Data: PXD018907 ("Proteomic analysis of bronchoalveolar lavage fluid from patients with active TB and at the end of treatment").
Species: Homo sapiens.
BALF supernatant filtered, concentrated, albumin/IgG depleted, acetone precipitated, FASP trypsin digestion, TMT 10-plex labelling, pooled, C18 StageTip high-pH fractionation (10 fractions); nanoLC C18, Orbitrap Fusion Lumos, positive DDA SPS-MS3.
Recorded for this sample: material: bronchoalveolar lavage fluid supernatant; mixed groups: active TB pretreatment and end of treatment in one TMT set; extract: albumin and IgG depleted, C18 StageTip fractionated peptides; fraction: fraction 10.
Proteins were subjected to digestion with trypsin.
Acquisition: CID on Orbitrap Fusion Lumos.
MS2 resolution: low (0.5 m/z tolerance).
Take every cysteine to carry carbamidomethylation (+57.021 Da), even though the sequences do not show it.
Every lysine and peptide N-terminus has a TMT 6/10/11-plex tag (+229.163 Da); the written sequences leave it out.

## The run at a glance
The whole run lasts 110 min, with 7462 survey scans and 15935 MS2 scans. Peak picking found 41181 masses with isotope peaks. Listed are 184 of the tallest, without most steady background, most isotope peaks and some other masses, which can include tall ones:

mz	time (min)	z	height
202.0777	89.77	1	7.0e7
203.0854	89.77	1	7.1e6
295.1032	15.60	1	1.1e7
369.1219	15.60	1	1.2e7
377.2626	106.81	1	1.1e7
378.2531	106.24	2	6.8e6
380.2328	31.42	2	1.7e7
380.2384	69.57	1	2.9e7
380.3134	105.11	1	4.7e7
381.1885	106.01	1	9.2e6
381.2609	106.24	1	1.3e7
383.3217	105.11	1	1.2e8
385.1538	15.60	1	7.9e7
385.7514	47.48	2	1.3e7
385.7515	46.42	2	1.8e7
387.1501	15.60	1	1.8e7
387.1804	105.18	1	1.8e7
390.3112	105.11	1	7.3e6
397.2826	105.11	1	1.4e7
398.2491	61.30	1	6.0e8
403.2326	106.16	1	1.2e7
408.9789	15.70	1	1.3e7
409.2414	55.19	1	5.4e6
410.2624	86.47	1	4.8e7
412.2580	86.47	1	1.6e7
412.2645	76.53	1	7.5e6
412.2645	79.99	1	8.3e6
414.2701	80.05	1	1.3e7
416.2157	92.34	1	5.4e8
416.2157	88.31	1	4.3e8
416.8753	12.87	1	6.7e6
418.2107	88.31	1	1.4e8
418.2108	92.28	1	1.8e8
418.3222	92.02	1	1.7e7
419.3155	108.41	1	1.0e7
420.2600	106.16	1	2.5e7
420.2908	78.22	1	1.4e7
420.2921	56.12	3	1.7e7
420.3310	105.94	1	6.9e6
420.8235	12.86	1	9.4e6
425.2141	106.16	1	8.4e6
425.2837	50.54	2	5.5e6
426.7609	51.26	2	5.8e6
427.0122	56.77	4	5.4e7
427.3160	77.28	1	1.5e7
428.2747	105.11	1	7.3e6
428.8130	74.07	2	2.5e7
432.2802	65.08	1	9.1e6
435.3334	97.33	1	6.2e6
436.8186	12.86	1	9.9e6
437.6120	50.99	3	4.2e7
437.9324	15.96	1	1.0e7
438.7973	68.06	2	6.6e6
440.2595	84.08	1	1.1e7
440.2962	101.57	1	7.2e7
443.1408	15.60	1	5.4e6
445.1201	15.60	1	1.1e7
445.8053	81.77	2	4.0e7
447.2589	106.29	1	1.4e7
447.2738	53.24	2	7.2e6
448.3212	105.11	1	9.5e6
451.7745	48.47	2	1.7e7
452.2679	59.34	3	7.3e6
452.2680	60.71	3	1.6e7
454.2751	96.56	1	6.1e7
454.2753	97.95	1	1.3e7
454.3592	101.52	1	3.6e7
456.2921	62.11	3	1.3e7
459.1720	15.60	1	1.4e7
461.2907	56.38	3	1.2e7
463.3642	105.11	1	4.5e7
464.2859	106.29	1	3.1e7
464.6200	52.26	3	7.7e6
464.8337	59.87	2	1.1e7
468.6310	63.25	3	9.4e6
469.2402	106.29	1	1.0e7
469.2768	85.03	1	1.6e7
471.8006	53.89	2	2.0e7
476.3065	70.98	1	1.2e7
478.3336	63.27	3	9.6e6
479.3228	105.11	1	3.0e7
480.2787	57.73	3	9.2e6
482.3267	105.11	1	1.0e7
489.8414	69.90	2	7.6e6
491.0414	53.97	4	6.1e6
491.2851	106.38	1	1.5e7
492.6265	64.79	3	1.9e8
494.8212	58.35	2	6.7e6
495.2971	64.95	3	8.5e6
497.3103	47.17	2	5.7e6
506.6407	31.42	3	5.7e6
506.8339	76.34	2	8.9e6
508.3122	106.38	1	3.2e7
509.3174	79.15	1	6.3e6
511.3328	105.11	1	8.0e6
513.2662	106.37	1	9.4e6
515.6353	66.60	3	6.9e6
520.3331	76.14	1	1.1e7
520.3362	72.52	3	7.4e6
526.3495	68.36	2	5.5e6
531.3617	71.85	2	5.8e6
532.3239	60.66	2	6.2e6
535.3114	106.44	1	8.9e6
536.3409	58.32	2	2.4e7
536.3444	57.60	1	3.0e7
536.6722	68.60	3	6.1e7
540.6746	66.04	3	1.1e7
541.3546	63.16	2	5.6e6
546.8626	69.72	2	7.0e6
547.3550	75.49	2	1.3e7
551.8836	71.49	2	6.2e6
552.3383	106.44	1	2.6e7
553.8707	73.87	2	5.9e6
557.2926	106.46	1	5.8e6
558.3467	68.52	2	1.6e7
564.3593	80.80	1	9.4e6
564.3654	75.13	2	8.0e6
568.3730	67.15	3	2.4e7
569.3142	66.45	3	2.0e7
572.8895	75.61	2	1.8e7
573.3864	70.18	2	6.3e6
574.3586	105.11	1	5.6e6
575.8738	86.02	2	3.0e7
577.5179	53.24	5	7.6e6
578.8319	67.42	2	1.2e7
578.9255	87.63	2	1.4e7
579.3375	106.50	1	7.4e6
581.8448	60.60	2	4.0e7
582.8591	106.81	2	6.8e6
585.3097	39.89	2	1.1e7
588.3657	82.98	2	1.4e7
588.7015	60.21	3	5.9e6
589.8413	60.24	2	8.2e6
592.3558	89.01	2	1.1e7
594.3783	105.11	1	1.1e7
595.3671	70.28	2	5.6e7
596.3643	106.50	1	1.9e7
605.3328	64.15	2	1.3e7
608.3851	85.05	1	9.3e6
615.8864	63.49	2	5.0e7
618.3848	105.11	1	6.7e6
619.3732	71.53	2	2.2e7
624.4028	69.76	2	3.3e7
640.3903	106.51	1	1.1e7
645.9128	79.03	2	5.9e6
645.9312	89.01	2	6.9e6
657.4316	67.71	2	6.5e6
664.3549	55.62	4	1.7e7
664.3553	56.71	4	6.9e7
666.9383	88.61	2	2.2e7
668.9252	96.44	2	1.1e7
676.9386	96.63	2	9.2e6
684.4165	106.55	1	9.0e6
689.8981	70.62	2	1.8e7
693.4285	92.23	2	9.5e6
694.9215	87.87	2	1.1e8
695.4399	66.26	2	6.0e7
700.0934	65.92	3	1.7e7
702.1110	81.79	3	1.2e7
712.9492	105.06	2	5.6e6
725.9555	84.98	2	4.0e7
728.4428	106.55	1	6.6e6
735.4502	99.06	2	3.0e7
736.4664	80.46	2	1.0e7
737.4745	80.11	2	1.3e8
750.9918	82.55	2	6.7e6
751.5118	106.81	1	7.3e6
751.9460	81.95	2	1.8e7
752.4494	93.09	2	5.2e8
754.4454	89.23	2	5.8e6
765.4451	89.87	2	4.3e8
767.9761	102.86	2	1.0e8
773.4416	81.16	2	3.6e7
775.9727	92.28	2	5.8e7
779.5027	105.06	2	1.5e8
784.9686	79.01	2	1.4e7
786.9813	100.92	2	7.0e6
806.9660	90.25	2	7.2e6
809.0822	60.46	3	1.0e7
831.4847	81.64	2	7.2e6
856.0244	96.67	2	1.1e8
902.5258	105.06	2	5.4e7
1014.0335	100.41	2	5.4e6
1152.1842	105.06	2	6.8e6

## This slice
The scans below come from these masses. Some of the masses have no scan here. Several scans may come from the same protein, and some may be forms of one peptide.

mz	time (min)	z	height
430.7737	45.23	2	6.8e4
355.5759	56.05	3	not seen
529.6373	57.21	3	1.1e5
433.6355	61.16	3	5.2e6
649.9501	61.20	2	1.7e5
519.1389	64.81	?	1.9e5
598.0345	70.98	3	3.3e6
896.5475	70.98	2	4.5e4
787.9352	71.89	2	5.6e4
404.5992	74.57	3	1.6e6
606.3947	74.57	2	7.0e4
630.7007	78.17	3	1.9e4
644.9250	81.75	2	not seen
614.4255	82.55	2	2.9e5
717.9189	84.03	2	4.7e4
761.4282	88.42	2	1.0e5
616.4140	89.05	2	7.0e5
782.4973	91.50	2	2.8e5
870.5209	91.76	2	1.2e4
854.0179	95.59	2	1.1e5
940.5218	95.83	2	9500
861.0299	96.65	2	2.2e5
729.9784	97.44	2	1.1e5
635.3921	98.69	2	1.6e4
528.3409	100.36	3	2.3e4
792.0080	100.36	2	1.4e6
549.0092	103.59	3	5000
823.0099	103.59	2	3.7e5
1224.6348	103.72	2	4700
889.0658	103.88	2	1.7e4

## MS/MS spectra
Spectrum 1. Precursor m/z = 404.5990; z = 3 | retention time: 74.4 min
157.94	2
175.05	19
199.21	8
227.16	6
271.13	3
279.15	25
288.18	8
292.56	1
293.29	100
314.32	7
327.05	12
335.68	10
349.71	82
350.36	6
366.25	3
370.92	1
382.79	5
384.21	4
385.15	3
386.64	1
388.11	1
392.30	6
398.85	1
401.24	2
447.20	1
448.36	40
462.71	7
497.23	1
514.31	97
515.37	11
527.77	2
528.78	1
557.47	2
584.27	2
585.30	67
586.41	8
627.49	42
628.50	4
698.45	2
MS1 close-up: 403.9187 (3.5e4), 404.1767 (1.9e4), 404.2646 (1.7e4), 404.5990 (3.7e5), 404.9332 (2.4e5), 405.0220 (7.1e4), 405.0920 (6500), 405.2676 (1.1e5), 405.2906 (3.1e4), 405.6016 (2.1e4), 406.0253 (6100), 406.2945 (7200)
Fragment matches:
ion	m/z
y1	175.05
y2	288.18
y3	401.24
y4	514.31
y5	627.49
y5(2+)	314.32
y6(2+)	382.79
y7(3+)	279.15
b2	448.36
b3	585.30
b3(2+)	293.29
b4	698.45
b4(2+)	349.71
b6(2+)	462.71
y2-NH3	271.13
y3-NH3	384.21
y4 iso1	515.37
b3 iso1	586.41
y5 iso1	628.50
Interpretation: FAHLLILR
Estimated confidence: 99%
From: Alpha-1-acid glycoprotein 1 (ORM1, P02763)

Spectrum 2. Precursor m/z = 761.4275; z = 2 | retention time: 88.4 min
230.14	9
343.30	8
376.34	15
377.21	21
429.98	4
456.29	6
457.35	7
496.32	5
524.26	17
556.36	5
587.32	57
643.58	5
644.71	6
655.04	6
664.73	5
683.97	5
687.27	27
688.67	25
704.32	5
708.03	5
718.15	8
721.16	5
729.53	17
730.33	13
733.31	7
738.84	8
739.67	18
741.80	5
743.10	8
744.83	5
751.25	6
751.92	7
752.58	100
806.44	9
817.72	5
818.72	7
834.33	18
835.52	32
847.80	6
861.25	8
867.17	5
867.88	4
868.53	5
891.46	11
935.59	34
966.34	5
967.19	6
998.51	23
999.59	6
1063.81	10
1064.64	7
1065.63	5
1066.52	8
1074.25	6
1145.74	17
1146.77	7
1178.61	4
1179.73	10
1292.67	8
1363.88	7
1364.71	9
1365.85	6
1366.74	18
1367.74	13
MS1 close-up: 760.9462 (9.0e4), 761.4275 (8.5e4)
Fragment matches:
ion	m/z
y1	376.34
y3	587.32
y4	688.67
y5	835.52
y6	998.51
y7	1145.74
b1	377.21
b2	524.26
b3	687.27
b4	834.33
b5	935.59
a2	496.32
a4	806.44
prec-H2O(2+)	752.58
y6 iso1	999.59
y7 iso1	1146.77
Interpretation: FFYFTPNK
Estimated confidence: 99%
From: Alpha-1-acid glycoprotein 1 (ORM1, P02763) (or a close relative)

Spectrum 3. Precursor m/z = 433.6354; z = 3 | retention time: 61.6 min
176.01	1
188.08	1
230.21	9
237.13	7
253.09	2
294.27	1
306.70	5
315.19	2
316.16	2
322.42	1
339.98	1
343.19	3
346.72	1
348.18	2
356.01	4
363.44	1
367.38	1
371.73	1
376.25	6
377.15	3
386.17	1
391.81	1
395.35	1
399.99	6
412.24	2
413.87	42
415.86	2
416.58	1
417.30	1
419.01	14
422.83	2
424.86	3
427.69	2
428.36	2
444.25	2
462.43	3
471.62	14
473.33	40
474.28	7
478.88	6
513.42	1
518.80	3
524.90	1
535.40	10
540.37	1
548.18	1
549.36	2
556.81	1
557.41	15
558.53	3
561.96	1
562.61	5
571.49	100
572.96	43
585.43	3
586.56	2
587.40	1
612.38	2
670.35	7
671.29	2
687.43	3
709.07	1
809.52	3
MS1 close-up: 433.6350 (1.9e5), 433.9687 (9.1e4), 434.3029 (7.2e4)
Fragment matches:
ion	m/z
y1	376.25
y2	473.33
y2(2+)	237.13
y5(2+)	428.36
y6(2+)	478.88
b1	343.19
b2	444.25
b3	557.41
b4	670.35
b5(2+)	413.87
b6(2+)	462.43
b5-NH3	809.52
y2 iso1	474.28
b3 iso1	558.53
b4 iso1	671.29
Interpretation: LTLLRPK
Estimated confidence: 99%
From: Mucin-16 (MUC16, Q8WXI7)

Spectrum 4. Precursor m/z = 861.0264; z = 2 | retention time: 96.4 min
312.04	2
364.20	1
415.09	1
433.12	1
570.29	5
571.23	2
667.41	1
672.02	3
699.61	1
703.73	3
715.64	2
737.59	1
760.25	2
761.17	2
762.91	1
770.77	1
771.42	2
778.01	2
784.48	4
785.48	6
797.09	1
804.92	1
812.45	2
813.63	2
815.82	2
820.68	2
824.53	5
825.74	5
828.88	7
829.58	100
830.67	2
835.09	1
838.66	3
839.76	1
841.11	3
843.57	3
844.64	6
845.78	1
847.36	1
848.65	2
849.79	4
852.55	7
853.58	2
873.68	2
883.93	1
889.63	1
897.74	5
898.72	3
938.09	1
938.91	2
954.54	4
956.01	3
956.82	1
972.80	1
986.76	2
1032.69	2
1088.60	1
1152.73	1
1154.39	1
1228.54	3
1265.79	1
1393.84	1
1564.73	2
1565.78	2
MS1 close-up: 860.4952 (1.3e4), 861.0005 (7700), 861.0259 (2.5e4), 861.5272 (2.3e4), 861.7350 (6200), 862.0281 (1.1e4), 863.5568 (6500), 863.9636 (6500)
Fragment matches:
ion	m/z
y5	824.53
b3	570.29
b5	784.48
b6	897.74
b7	954.54
y7-H2O	1032.69
b3 iso1	571.23
b6 iso1	898.72
Interpretation: VLQTLLGPM[Oxidation]FK
Estimated confidence: 90%
From: Mucin-16 (MUC16, Q8WXI7)

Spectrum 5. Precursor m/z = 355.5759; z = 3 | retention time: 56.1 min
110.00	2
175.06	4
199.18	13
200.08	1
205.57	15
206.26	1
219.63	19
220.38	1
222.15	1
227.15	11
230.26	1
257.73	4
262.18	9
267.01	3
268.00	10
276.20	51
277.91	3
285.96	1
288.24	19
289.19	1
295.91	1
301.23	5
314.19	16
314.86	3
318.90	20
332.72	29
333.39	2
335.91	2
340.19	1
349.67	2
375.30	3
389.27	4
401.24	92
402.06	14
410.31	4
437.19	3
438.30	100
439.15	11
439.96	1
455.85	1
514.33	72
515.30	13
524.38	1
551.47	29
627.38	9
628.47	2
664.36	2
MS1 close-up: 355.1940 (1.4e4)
Against scan 1, the neutral mass is about 147.07 Da lighter. The peaks in common include scan 1's y1, y2, y3, y4, y5 and y5(2+). Moved by the same mass, divided by the ion's charge: scan 1's b2 to 301.23 (b1 here), b3 to 438.30 (b2 here), b3(2+) to 219.63 (b2(2+) here), b4 to 551.47 (b3 here), b4(2+) to 276.20 (b3(2+) here).
Fragment matches:
ion	m/z
y1	175.06
y2	288.24
y3	401.24
y4	514.33
y4(2+)	257.73
y5	627.38
y5(2+)	314.19
b1	301.23
b2	438.30
b2(2+)	219.63
b3	551.47
b3(2+)	276.20
b4	664.36
b4(2+)	332.72
b5(2+)	389.27
a2	410.31
y3 iso1	402.06
b2 iso1	439.15
y4 iso1	515.30
y5 iso1	628.47
Interpretation: AHLLILR
Estimated confidence: 99%
From: Alpha-1-acid glycoprotein 1 (ORM1, P02763)

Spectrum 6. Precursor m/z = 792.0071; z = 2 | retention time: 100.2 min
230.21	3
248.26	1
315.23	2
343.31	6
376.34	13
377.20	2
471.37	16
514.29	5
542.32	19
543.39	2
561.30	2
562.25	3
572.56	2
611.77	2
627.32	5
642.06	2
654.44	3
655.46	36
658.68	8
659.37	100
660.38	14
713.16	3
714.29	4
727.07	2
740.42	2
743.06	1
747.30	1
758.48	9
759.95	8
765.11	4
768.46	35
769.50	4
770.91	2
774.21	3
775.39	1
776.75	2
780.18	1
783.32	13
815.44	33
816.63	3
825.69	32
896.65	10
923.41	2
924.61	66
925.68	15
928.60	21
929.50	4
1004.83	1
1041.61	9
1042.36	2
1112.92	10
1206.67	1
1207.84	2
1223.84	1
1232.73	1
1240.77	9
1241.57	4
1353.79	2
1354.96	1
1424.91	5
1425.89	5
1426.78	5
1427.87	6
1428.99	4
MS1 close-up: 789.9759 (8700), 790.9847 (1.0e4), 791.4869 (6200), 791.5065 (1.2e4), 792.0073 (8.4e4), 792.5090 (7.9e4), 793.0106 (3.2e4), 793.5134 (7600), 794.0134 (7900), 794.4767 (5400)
Fragment matches:
ion	m/z
y1	376.34
y2	562.25
y3	659.37
y4	758.48
y5	815.44
y6	928.60
y7	1041.61
y9	1240.77
b1	343.31
b2	471.37
b3	542.32
b4	655.46
b5	768.46
b6	825.69
b7	924.61
b9	1207.84
a1	315.23
a3	514.29
a7	896.65
prec-H2O(2+)	783.32
y1 iso1	377.20
b3 iso1	543.39
y3 iso1	660.38
b5 iso1	769.50
y5 iso1	816.63
b7 iso1	925.68
y6 iso1	929.50
Interpretation: LQAILGVPWK
Estimated confidence: 99%
From: Angiotensinogen (AGT, P01019)

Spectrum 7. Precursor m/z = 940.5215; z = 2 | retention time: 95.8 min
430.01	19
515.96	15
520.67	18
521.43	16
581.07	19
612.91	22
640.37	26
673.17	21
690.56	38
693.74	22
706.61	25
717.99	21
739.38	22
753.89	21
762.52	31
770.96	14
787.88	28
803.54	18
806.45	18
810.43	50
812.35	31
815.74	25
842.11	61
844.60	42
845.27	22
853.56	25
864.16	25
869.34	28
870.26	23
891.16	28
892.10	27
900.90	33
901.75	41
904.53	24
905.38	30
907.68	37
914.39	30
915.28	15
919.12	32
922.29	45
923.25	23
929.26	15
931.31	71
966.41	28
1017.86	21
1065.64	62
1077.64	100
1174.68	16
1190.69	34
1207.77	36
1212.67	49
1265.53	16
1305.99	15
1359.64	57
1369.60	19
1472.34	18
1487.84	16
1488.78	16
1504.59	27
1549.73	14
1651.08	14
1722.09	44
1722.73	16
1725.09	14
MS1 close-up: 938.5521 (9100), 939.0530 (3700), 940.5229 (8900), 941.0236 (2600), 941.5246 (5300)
Fragment matches:
ion	m/z
y4	690.56
y5	803.54
y6	966.41
y7	1065.64
y8	1212.67
y9	1359.64
y10	1487.84
b5	914.39
b6	1077.64
b7	1190.69
b10	1504.59
a3	640.37
prec-H2O(2+)	931.31
b5 iso1	915.28
y10 iso1	1488.78
Interpretation: YQFFVYLQEGK
Estimated confidence: 99%
From: Phosphatidylethanolamine-binding protein 4 (PEBP4, Q96S96)

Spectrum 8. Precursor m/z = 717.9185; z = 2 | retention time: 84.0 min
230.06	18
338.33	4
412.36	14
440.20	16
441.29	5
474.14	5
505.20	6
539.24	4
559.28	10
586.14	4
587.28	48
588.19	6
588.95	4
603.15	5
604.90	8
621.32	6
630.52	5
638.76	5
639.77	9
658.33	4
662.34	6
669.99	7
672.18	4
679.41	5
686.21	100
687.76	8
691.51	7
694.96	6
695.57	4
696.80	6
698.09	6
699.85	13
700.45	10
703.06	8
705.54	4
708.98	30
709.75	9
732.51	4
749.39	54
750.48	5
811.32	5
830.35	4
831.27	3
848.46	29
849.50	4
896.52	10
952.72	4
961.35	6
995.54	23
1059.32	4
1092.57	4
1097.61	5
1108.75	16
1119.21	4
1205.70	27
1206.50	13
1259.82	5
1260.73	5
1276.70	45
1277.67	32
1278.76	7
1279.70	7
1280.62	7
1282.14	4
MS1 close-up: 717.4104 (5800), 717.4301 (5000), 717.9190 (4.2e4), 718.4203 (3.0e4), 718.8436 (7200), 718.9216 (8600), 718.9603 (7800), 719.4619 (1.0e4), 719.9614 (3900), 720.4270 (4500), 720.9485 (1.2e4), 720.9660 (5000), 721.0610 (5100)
Fragment matches:
ion	m/z
y2	338.33
y4	539.24
y6	749.39
y7	848.46
y8	995.54
y9	1108.75
b2	440.20
b3	587.28
b4	686.21
b6	896.52
b8	1097.61
y7-H2O	830.35
a2	412.36
a3	559.28
a4	658.33
prec-H2O(2+)	708.98
b2 iso1	441.29
b3 iso1	588.19
y6 iso1	750.48
y7 iso1	849.50
Interpretation: PIFVPLSNYR
Estimated confidence: 99%
From: Napsin-A (NAPSA, O96009)

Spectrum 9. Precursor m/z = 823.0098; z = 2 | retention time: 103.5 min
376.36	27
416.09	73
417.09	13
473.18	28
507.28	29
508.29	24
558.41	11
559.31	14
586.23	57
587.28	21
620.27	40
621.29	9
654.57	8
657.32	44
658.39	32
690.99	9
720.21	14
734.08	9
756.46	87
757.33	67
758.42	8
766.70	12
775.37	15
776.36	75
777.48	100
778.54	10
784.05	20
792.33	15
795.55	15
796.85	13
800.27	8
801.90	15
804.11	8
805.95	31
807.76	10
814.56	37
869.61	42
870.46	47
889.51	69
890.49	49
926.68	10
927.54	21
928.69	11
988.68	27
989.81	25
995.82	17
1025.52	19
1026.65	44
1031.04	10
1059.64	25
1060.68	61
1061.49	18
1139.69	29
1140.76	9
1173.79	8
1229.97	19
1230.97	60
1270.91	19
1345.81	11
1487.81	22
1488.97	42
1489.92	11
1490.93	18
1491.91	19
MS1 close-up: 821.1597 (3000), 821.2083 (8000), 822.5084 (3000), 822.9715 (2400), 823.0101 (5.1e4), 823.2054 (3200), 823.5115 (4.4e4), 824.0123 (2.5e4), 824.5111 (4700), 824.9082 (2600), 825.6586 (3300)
Fragment matches:
ion	m/z
y1	376.36
y2	507.28
y3	620.27
y5	776.36
y6	889.51
y7	988.68
y8	1059.64
y10	1229.97
b2	416.09
b3	473.18
b4	586.23
b5	657.32
b6	756.46
b7	869.61
b8	926.68
b9	1025.52
a4	558.41
b2 iso1	417.09
b4 iso1	587.28
y3 iso1	621.29
y6 iso1	890.49
Interpretation: ADGLAVIGVLMK
Estimated confidence: 99%
From: Carbonic anhydrase 1 (CA1, P00915)

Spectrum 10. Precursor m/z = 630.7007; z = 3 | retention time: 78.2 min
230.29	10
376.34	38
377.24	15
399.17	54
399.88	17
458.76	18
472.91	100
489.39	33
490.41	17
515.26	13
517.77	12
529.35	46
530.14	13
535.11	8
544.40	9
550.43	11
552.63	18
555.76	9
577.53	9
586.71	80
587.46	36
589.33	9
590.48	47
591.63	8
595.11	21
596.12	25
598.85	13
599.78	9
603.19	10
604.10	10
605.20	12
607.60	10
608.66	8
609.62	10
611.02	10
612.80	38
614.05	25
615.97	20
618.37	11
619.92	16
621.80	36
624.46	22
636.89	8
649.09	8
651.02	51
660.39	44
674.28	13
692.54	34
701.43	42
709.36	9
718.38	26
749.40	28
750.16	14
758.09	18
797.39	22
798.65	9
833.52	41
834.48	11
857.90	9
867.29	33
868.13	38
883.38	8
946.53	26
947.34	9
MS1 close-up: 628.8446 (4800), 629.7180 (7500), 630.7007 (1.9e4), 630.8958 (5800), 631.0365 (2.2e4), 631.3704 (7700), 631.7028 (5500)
Fragment matches:
ion	m/z
y1	376.34
y2	489.39
y3	590.48
y4	718.38
y5	833.52
y6	946.53
y8(2+)	615.97
b3	589.33
b4	660.39
b5	797.39
b5(2+)	399.17
b6(2+)	472.91
b7(2+)	529.35
b8(2+)	586.71
b9(2+)	651.02
b11(2+)	758.09
y3 iso1	591.63
y5 iso1	834.48
y6 iso1	947.34
Interpretation: YPVAHFIDQTLK
Estimated confidence: 99%
From: Plasma protease C1 inhibitor (SERPING1, P05155)

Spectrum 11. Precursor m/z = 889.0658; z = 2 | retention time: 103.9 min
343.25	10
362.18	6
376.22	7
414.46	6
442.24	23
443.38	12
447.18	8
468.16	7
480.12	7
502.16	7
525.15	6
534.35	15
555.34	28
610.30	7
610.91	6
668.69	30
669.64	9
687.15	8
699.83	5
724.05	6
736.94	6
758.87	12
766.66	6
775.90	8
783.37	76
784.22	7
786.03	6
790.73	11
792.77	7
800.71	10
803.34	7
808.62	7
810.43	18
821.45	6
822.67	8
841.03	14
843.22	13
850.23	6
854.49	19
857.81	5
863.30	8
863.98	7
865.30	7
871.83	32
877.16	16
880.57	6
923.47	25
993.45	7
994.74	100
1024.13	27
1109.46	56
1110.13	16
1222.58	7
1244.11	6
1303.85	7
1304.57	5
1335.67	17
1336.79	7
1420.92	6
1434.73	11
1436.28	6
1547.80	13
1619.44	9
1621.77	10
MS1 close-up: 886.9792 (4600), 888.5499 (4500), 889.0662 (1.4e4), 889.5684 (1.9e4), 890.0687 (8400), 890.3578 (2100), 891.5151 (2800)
Fragment matches:
ion	m/z
y1	376.22
y2	447.18
y3	534.35
y5	810.43
y6	923.47
y7	994.74
y8	1109.46
y9	1222.58
y10	1335.67
y11	1434.73
b1	343.25
b2	442.24
b3	555.34
b5	783.37
b6	854.49
a2	414.46
y10(2+) or b4	668.69
b5 iso1	784.22
y10 iso1	1336.79
Interpretation: LVLLN[Deamidated]AIYLSAK
Estimated confidence: 99%
From: Plasma protease C1 inhibitor (SERPING1, P05155)

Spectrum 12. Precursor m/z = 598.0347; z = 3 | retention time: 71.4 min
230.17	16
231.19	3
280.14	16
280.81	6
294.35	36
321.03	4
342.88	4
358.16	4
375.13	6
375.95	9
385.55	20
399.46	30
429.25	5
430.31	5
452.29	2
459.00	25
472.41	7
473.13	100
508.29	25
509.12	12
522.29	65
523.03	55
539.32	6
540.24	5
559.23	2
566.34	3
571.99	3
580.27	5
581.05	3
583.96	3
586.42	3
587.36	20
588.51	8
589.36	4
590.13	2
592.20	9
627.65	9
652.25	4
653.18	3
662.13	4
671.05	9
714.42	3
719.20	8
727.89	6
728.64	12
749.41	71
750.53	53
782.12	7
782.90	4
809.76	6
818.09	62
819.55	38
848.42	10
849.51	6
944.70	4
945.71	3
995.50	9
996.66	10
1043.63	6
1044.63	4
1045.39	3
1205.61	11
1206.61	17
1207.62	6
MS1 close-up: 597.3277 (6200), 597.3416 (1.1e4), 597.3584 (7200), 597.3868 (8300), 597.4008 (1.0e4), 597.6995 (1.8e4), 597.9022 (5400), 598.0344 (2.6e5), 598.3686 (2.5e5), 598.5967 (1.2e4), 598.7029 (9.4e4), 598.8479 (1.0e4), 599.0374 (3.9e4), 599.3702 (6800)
Compared with scan 8, this peptide measures about 357.26 Da heavier. Shared peaks include that scan's y4, y6, y7 and y8. Moved by the same mass: scan 8's b3 to 944.70 (b4 here), b4 to 1043.63 (b5 here).
Fragment matches:
ion	m/z
y3	452.29
y4	539.32
y5	652.25
y6	749.41
y6(2+)	375.13
y7	848.42
y8	995.50
y10	1205.61
b1	587.36
b1(2+)	294.35
b2(2+)	342.88
b3(2+)	399.46
b4	944.70
b4(2+)	473.13
b5	1043.63
b5(2+)	522.29
b7(2+)	627.65
b8(2+)	671.05
b9(2+)	727.89
b9-H2O(2+)	719.20
prec-H2O(3+)	592.20
b1 iso1	588.51
y7 iso1	849.51
b5 iso1	1044.63
Interpretation: KPIFVPLSNYR
Estimated confidence: 99%
From: Napsin-A (NAPSA, O96009)

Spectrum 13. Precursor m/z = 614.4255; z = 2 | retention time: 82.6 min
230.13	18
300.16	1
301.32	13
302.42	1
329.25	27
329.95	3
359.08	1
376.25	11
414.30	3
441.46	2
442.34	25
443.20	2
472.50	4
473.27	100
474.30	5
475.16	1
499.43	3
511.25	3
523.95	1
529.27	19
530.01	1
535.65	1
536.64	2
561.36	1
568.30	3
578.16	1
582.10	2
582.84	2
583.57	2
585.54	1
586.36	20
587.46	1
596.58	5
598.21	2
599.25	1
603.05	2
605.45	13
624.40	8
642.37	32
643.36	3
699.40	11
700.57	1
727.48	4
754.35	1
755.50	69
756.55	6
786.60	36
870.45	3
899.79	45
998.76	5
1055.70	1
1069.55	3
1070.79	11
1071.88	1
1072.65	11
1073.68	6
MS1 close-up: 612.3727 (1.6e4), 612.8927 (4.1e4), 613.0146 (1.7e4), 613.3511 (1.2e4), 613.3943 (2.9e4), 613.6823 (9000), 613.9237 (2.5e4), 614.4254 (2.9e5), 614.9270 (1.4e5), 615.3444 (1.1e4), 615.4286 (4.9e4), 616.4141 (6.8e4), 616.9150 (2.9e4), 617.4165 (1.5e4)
Fragment matches:
ion	m/z
y1	376.25
y2	473.27
y3	586.36
y4	699.40
y5	786.60
y6	899.79
b1	329.25
b2	442.34
b3	529.27
b4	642.37
b5	755.50
y3-H2O	568.30
b3-H2O	511.25
b4-H2O	624.40
a1	301.32
a2	414.30
a5	727.48
prec-H2O(2+)	605.45
b2 iso1	443.20
y2 iso1	474.30
y3 iso1	587.46
b4 iso1	643.36
y4 iso1	700.57
b5 iso1	756.55
Interpretation: VISLLPK
Estimated confidence: 99%
From: Phosphatidylethanolamine-binding protein 4 (PEBP4, Q96S96)

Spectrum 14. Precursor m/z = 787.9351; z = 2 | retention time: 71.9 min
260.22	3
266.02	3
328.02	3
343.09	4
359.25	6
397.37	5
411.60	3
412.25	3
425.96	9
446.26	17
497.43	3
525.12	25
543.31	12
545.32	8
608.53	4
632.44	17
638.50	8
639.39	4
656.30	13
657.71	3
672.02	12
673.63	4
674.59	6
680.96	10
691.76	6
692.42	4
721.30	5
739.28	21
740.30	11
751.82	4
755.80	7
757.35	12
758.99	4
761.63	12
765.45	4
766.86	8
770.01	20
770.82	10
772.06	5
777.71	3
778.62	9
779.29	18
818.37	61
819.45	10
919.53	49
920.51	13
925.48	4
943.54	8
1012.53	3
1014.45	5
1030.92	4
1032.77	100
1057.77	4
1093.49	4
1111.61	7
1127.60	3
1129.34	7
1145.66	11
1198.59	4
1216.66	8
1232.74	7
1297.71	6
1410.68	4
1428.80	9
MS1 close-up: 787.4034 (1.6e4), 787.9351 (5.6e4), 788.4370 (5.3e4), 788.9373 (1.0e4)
Fragment matches: nothing assigned
Interpretation: no reliable match

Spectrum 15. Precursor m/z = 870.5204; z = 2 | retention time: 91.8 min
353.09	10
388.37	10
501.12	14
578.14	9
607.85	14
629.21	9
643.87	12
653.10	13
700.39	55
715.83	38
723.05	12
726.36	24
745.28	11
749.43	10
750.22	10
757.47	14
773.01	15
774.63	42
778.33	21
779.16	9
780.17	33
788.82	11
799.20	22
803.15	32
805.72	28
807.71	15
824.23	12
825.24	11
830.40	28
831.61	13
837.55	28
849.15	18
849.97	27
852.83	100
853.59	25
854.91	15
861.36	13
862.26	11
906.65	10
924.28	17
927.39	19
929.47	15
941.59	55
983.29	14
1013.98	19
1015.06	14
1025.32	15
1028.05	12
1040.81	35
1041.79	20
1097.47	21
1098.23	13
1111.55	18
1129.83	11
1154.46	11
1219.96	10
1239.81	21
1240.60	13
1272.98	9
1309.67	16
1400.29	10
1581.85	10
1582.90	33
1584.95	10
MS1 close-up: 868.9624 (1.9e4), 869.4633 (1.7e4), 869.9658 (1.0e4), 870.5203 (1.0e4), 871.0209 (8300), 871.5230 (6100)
Fragment matches:
ion	m/z
y9	941.59
y10	1040.81
y11	1111.55
y12	1239.81
b2	388.37
b3	501.12
b4	629.21
b5	700.39
b6	799.20
b7	927.39
b9	1097.47
b11	1309.67
prec-H2O(2+)	861.36
y10 iso1	1041.79
Interpretation: SALQAVQGLLVAQGR
Estimated confidence: 99%
From: Angiotensinogen (AGT, P01019)

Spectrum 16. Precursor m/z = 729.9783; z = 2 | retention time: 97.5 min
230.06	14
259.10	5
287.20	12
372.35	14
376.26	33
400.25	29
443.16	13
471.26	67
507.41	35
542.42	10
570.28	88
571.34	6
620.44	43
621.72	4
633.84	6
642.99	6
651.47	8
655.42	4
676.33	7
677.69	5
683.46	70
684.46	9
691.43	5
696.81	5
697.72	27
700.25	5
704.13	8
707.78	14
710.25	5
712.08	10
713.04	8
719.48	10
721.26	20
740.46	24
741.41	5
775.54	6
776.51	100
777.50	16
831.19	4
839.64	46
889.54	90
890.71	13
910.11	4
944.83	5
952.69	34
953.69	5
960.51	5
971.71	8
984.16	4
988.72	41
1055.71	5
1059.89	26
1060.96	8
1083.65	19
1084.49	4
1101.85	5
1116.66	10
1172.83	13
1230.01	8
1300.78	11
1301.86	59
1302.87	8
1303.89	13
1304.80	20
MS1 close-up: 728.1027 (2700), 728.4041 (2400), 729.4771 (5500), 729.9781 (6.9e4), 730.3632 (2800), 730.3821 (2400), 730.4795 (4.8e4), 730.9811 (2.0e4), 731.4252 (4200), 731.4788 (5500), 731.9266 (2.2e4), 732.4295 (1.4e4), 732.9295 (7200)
Relative to scan 9, this peptide measures about 186.06 Da lighter. Recurring here: scan 9's y1, y2, y3, y5, y6 and y7. Shifted by that mass: that scan's b3 to 287.20 (b1 here), b4 to 400.25 (b2 here), b5 to 471.26 (b3 here), b6 to 570.28 (b4 here), b7 to 683.46 (b5 here).
Fragment matches:
ion	m/z
y1	376.26
y2	507.41
y3	620.44
y4	719.48
y5	776.51
y6	889.54
y7	988.72
y9	1172.83
b1	287.20
b2	400.25
b3	471.26
b4	570.28
b5	683.46
b6	740.46
b7	839.64
b8	952.69
b9	1083.65
y7-NH3	971.71
a1	259.10
a2	372.35
a4	542.42
a5	655.42
a9	1055.71
prec-H2O(2+)	721.26
b4 iso1	571.34
b5 iso1	684.46
b6 iso1	741.41
y5 iso1	777.50
y6 iso1	890.71
b8 iso1	953.69
b9 iso1	1084.49
Interpretation: GLAVIGVLMK
Estimated confidence: 99%
From: Carbonic anhydrase 1 (CA1, P00915)

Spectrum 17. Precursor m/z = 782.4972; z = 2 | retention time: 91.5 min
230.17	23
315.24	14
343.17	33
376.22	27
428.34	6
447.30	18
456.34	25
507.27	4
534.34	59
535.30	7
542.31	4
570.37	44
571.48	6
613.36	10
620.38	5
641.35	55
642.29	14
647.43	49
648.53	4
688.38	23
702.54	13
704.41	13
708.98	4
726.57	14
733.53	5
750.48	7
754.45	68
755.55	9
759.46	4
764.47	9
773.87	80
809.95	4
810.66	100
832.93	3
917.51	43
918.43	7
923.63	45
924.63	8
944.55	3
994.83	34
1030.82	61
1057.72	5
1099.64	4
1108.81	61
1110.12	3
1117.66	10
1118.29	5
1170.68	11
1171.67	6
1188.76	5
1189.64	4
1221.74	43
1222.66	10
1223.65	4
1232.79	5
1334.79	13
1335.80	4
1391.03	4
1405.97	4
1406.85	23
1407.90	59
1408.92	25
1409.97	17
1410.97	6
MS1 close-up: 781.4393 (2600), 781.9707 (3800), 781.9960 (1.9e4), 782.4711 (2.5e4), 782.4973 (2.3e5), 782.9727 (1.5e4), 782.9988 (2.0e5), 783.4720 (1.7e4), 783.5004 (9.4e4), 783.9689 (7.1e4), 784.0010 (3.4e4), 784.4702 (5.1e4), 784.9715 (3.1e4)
Against scan 11, the neutral mass is about 213.14 Da lighter. Shared peaks include scan 11's b1, y1, y2, y3, y5, y6 and y7. Moved by the same mass: scan 11's b5 to 570.37 (b3 here), b6 to 641.35 (b4 here), y11 to 1221.74 (y9 here).
Fragment matches:
ion	m/z
y1	376.22
y2	447.30
y3	534.34
y4	647.43
y5	810.66
y6	923.63
y7	994.83
y8	1108.81
y9	1221.74
b1	343.17
b2	456.34
b3	570.37
b4	641.35
b5	754.45
b6	917.51
b7	1030.82
b8	1117.66
b9	1188.76
b8-H2O	1099.64
b9-H2O	1170.68
a1	315.24
a2	428.34
a3	542.31
a4	613.36
a5	726.57
prec-H2O(2+)	773.87
y3 iso1	535.30
b3 iso1	571.48
b4 iso1	642.29
y4 iso1	648.53
b5 iso1	755.55
b6 iso1	918.43
y6 iso1	924.63
b9 iso1	1189.64
y9 iso1	1222.66
Interpretation: LLNAIYLSAK
Estimated confidence: 99%
From: Plasma protease C1 inhibitor (SERPING1, P05155)

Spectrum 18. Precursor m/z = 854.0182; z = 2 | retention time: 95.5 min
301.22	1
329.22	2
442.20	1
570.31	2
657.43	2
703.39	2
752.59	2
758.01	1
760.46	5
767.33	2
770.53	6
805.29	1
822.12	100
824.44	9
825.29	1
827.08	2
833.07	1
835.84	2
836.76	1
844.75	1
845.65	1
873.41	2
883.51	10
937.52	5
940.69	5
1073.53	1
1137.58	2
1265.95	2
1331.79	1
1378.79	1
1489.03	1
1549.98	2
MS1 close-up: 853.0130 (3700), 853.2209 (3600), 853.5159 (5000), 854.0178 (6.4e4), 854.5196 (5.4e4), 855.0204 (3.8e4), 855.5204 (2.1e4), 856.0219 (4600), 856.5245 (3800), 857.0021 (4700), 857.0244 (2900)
Fragment matches:
ion	m/z
y4	767.33
y5	824.44
y6	937.52
b4	657.43
b5	770.53
b6	883.51
b7	940.69
b10	1331.79
y5 iso1	825.29
Interpretation: VLQSLLGPM[Oxidation]FK
Estimated confidence: 99%
From: Mucin-16 (MUC16, Q8WXI7)

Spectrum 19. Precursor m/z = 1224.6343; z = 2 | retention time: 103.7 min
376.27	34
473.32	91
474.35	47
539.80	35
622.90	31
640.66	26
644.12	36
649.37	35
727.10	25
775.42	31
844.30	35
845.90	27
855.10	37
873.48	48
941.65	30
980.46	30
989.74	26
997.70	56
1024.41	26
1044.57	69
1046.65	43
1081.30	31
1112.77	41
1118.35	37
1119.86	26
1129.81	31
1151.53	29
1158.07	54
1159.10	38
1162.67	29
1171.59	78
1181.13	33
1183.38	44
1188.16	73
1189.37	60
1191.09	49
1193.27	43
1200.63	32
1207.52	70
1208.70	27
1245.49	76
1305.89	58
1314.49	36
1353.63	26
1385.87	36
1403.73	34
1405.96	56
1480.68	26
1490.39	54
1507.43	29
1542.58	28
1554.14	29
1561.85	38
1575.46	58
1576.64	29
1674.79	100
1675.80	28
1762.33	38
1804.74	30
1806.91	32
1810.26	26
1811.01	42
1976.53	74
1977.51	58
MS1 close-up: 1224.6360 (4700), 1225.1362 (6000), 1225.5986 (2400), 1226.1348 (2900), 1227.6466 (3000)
Fragment matches:
ion	m/z
y1	376.27
y2	473.32
y5	775.42
y8	1046.65
b5	873.48
b7	1044.57
y7-H2O	941.65
Interpretation: FFDSFGNLSSASAIMGNPK
Estimated confidence: 99%
From: Hemoglobin subunit gamma-2 (HBG2, P69892) (or a close relative)

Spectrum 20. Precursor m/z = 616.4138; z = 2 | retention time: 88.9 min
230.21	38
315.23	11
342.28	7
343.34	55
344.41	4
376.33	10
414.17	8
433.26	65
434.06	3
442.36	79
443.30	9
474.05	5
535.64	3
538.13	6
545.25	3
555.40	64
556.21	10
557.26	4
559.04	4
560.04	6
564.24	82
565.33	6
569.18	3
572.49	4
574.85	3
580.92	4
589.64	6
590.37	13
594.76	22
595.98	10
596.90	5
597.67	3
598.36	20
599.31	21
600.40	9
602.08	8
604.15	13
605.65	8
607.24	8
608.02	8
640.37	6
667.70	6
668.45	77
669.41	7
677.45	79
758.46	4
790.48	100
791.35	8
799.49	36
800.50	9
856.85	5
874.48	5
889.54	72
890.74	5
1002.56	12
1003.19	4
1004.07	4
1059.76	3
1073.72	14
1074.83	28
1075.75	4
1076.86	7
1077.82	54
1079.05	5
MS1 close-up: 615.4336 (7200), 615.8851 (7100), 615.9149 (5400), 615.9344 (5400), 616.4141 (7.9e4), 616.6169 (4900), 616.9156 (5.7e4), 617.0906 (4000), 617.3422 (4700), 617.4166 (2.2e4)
Fragment matches:
ion	m/z
y1	376.33
y2	433.26
y3	564.24
y4	677.45
y5	790.48
y6	889.54
b1	343.34
b2	442.36
b3	555.40
b4	668.45
b5	799.49
a1	315.23
a2	414.17
prec-H2O(2+)	607.24
y2 iso1	434.06
b2 iso1	443.30
b3 iso1	556.21
y3 iso1	565.33
b4 iso1	669.41
y5 iso1	791.35
b5 iso1	800.50
y6 iso1	890.74
Interpretation: LVLLMGK
Estimated confidence: 99%
From: Profilin-1 (PFN1, P07737)

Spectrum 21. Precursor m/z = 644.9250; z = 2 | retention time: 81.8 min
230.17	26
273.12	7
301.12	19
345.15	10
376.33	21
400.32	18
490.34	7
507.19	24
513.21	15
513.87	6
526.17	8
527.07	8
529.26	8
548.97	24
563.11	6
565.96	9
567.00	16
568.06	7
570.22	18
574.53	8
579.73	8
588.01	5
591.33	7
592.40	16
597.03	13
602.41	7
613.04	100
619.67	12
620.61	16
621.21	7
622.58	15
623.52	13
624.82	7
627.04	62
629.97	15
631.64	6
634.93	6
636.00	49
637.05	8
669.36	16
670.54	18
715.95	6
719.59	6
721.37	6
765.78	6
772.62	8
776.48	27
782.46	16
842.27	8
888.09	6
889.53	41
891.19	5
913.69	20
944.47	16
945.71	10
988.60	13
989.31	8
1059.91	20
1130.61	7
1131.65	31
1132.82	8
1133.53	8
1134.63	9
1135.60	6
Against scan 16, this peptide measures about 170.11 Da lighter. The peaks in common include scan 16's y1, y2, y4, y5, y6 and y7. Moved by the same mass: that scan's b3 to 301.12 (b1 here), b4 to 400.32 (b2 here), b5 to 513.21 (b3 here), b6 to 570.22 (b4 here), b7 to 669.36 (b5 here).
Fragment matches:
ion	m/z
y1	376.33
y2	507.19
y4	719.59
y5	776.48
y6	889.53
y7	988.60
b1	301.12
b2	400.32
b3	513.21
b4	570.22
b5	669.36
b6	782.46
b7	913.69
y2-NH3	490.34
y3-H2O	602.41
a1	273.12
prec-H2O(2+)	636.00
Interpretation: AVIGVLMK
Estimated confidence: 99%
From: Carbonic anhydrase 1 (CA1, P00915)

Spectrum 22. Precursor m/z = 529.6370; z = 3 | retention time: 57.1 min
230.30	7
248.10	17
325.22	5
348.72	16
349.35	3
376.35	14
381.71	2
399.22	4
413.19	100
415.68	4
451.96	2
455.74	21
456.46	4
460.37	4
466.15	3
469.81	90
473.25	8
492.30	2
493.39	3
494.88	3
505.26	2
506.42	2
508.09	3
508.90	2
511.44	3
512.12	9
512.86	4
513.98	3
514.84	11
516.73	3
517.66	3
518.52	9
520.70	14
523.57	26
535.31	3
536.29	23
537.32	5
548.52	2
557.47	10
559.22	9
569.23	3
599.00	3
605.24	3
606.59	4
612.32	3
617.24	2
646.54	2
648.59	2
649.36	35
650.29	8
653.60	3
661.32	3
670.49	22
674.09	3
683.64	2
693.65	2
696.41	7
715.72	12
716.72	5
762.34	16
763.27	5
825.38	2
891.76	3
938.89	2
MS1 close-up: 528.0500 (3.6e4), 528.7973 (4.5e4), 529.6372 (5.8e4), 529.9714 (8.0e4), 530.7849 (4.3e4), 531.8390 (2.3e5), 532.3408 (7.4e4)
Fragment matches:
ion	m/z
y1	376.35
y3	649.36
y4	762.34
y4(2+)	381.71
y5(2+)	455.74
y6(2+)	512.86
b5	825.38
b5(2+)	413.19
b6(2+)	469.81
a3	535.31
prec-H2O(3+)	523.57
y3 iso1	650.29
y4 iso1	763.27
Interpretation: LYGDFLSWK
Estimated confidence: 98%
From: Trafficking protein particle complex subunit 9 (TRAPPC9, Q96Q05)

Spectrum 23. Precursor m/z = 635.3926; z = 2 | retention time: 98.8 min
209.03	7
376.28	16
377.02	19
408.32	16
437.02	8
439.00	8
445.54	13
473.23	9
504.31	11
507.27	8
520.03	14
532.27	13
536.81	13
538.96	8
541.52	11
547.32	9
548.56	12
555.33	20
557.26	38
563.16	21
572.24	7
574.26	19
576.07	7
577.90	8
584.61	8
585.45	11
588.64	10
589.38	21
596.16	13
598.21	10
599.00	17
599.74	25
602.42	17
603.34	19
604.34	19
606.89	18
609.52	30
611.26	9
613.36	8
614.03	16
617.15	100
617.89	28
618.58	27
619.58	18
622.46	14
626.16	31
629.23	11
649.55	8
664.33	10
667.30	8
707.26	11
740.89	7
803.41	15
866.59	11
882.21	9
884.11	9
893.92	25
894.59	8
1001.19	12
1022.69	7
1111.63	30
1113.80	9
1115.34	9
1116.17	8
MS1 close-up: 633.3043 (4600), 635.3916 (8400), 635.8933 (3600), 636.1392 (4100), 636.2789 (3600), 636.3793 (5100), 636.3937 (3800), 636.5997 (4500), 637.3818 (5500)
Fragment matches: nothing assigned
Interpretation: unidentified

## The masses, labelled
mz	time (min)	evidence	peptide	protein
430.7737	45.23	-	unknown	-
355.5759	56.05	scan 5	AHLLILR	ORM1
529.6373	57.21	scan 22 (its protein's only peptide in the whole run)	LYGDFLSWK	TRAPPC9 (rests on one peptide)
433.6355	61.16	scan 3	LTLLRPK	MUC16
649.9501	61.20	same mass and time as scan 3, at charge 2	LTLLRPK	MUC16
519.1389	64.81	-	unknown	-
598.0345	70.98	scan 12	KPIFVPLSNYR	NAPSA
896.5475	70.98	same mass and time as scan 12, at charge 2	KPIFVPLSNYR	NAPSA
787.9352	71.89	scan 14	unknown	-
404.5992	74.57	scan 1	FAHLLILR	ORM1
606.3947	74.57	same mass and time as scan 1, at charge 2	FAHLLILR	ORM1
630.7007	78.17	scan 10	YPVAHFIDQTLK	SERPING1
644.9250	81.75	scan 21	AVIGVLMK	CA1
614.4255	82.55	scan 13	VISLLPK	PEBP4
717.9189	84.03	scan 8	PIFVPLSNYR	NAPSA
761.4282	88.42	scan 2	FFYFTPNK	ORM1 (or a close relative)
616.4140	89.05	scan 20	LVLLMGK	PFN1
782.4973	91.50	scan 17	LLNAIYLSAK	SERPING1
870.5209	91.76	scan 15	SALQAVQGLLVAQGR	AGT
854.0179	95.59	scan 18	VLQSLLGPM[Oxidation]FK	MUC16
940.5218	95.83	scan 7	YQFFVYLQEGK	PEBP4
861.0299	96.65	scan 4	VLQTLLGPM[Oxidation]FK	MUC16
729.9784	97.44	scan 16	GLAVIGVLMK	CA1
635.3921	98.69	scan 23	unknown	-
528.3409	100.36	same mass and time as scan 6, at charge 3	LQAILGVPWK	AGT
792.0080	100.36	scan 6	LQAILGVPWK	AGT
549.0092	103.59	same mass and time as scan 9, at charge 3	ADGLAVIGVLMK	CA1
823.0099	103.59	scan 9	ADGLAVIGVLMK	CA1
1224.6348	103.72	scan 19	FFDSFGNLSSASAIMGNPK	HBG2 (or a close relative)
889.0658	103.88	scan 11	LVLLN[Deamidated]AIYLSAK	SERPING1

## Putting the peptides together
- Scans 1, 2 and 5: 3 peptides of Alpha-1-acid glycoprotein 1 (ORM1, P02763). These scans cover residues 66-73 and 116-123 of its 201 residues. 1 of the peptides could also come from a close relative.
- Scans 3, 4 and 18: 3 peptides of Mucin-16 (MUC16, Q8WXI7). These scans cover residues 12575-12585, 12730-12740 and 13533-13539 of its 14507 residues.
- Scans 6 and 15: 2 peptides of Angiotensinogen (AGT, P01019). These scans cover residues 149-158 and 173-187 of its 476 residues.
- Scans 7 and 13: 2 peptides of Phosphatidylethanolamine-binding protein 4 (PEBP4, Q96S96). These scans cover residues 150-167 of its 227 residues.
- Scans 8 and 12: 2 peptides of Napsin-A (NAPSA, O96009). These scans cover residues 64-74 of its 420 residues.
- Scans 9, 16 and 21: 3 peptides of Carbonic anhydrase 1 (CA1, P00915). These scans cover residues 139-150 of its 261 residues.
- Scans 10, 11 and 17: 3 peptides of Plasma protease C1 inhibitor (SERPING1, P05155). These scans cover residues 287-298 and 330-341 of its 500 residues.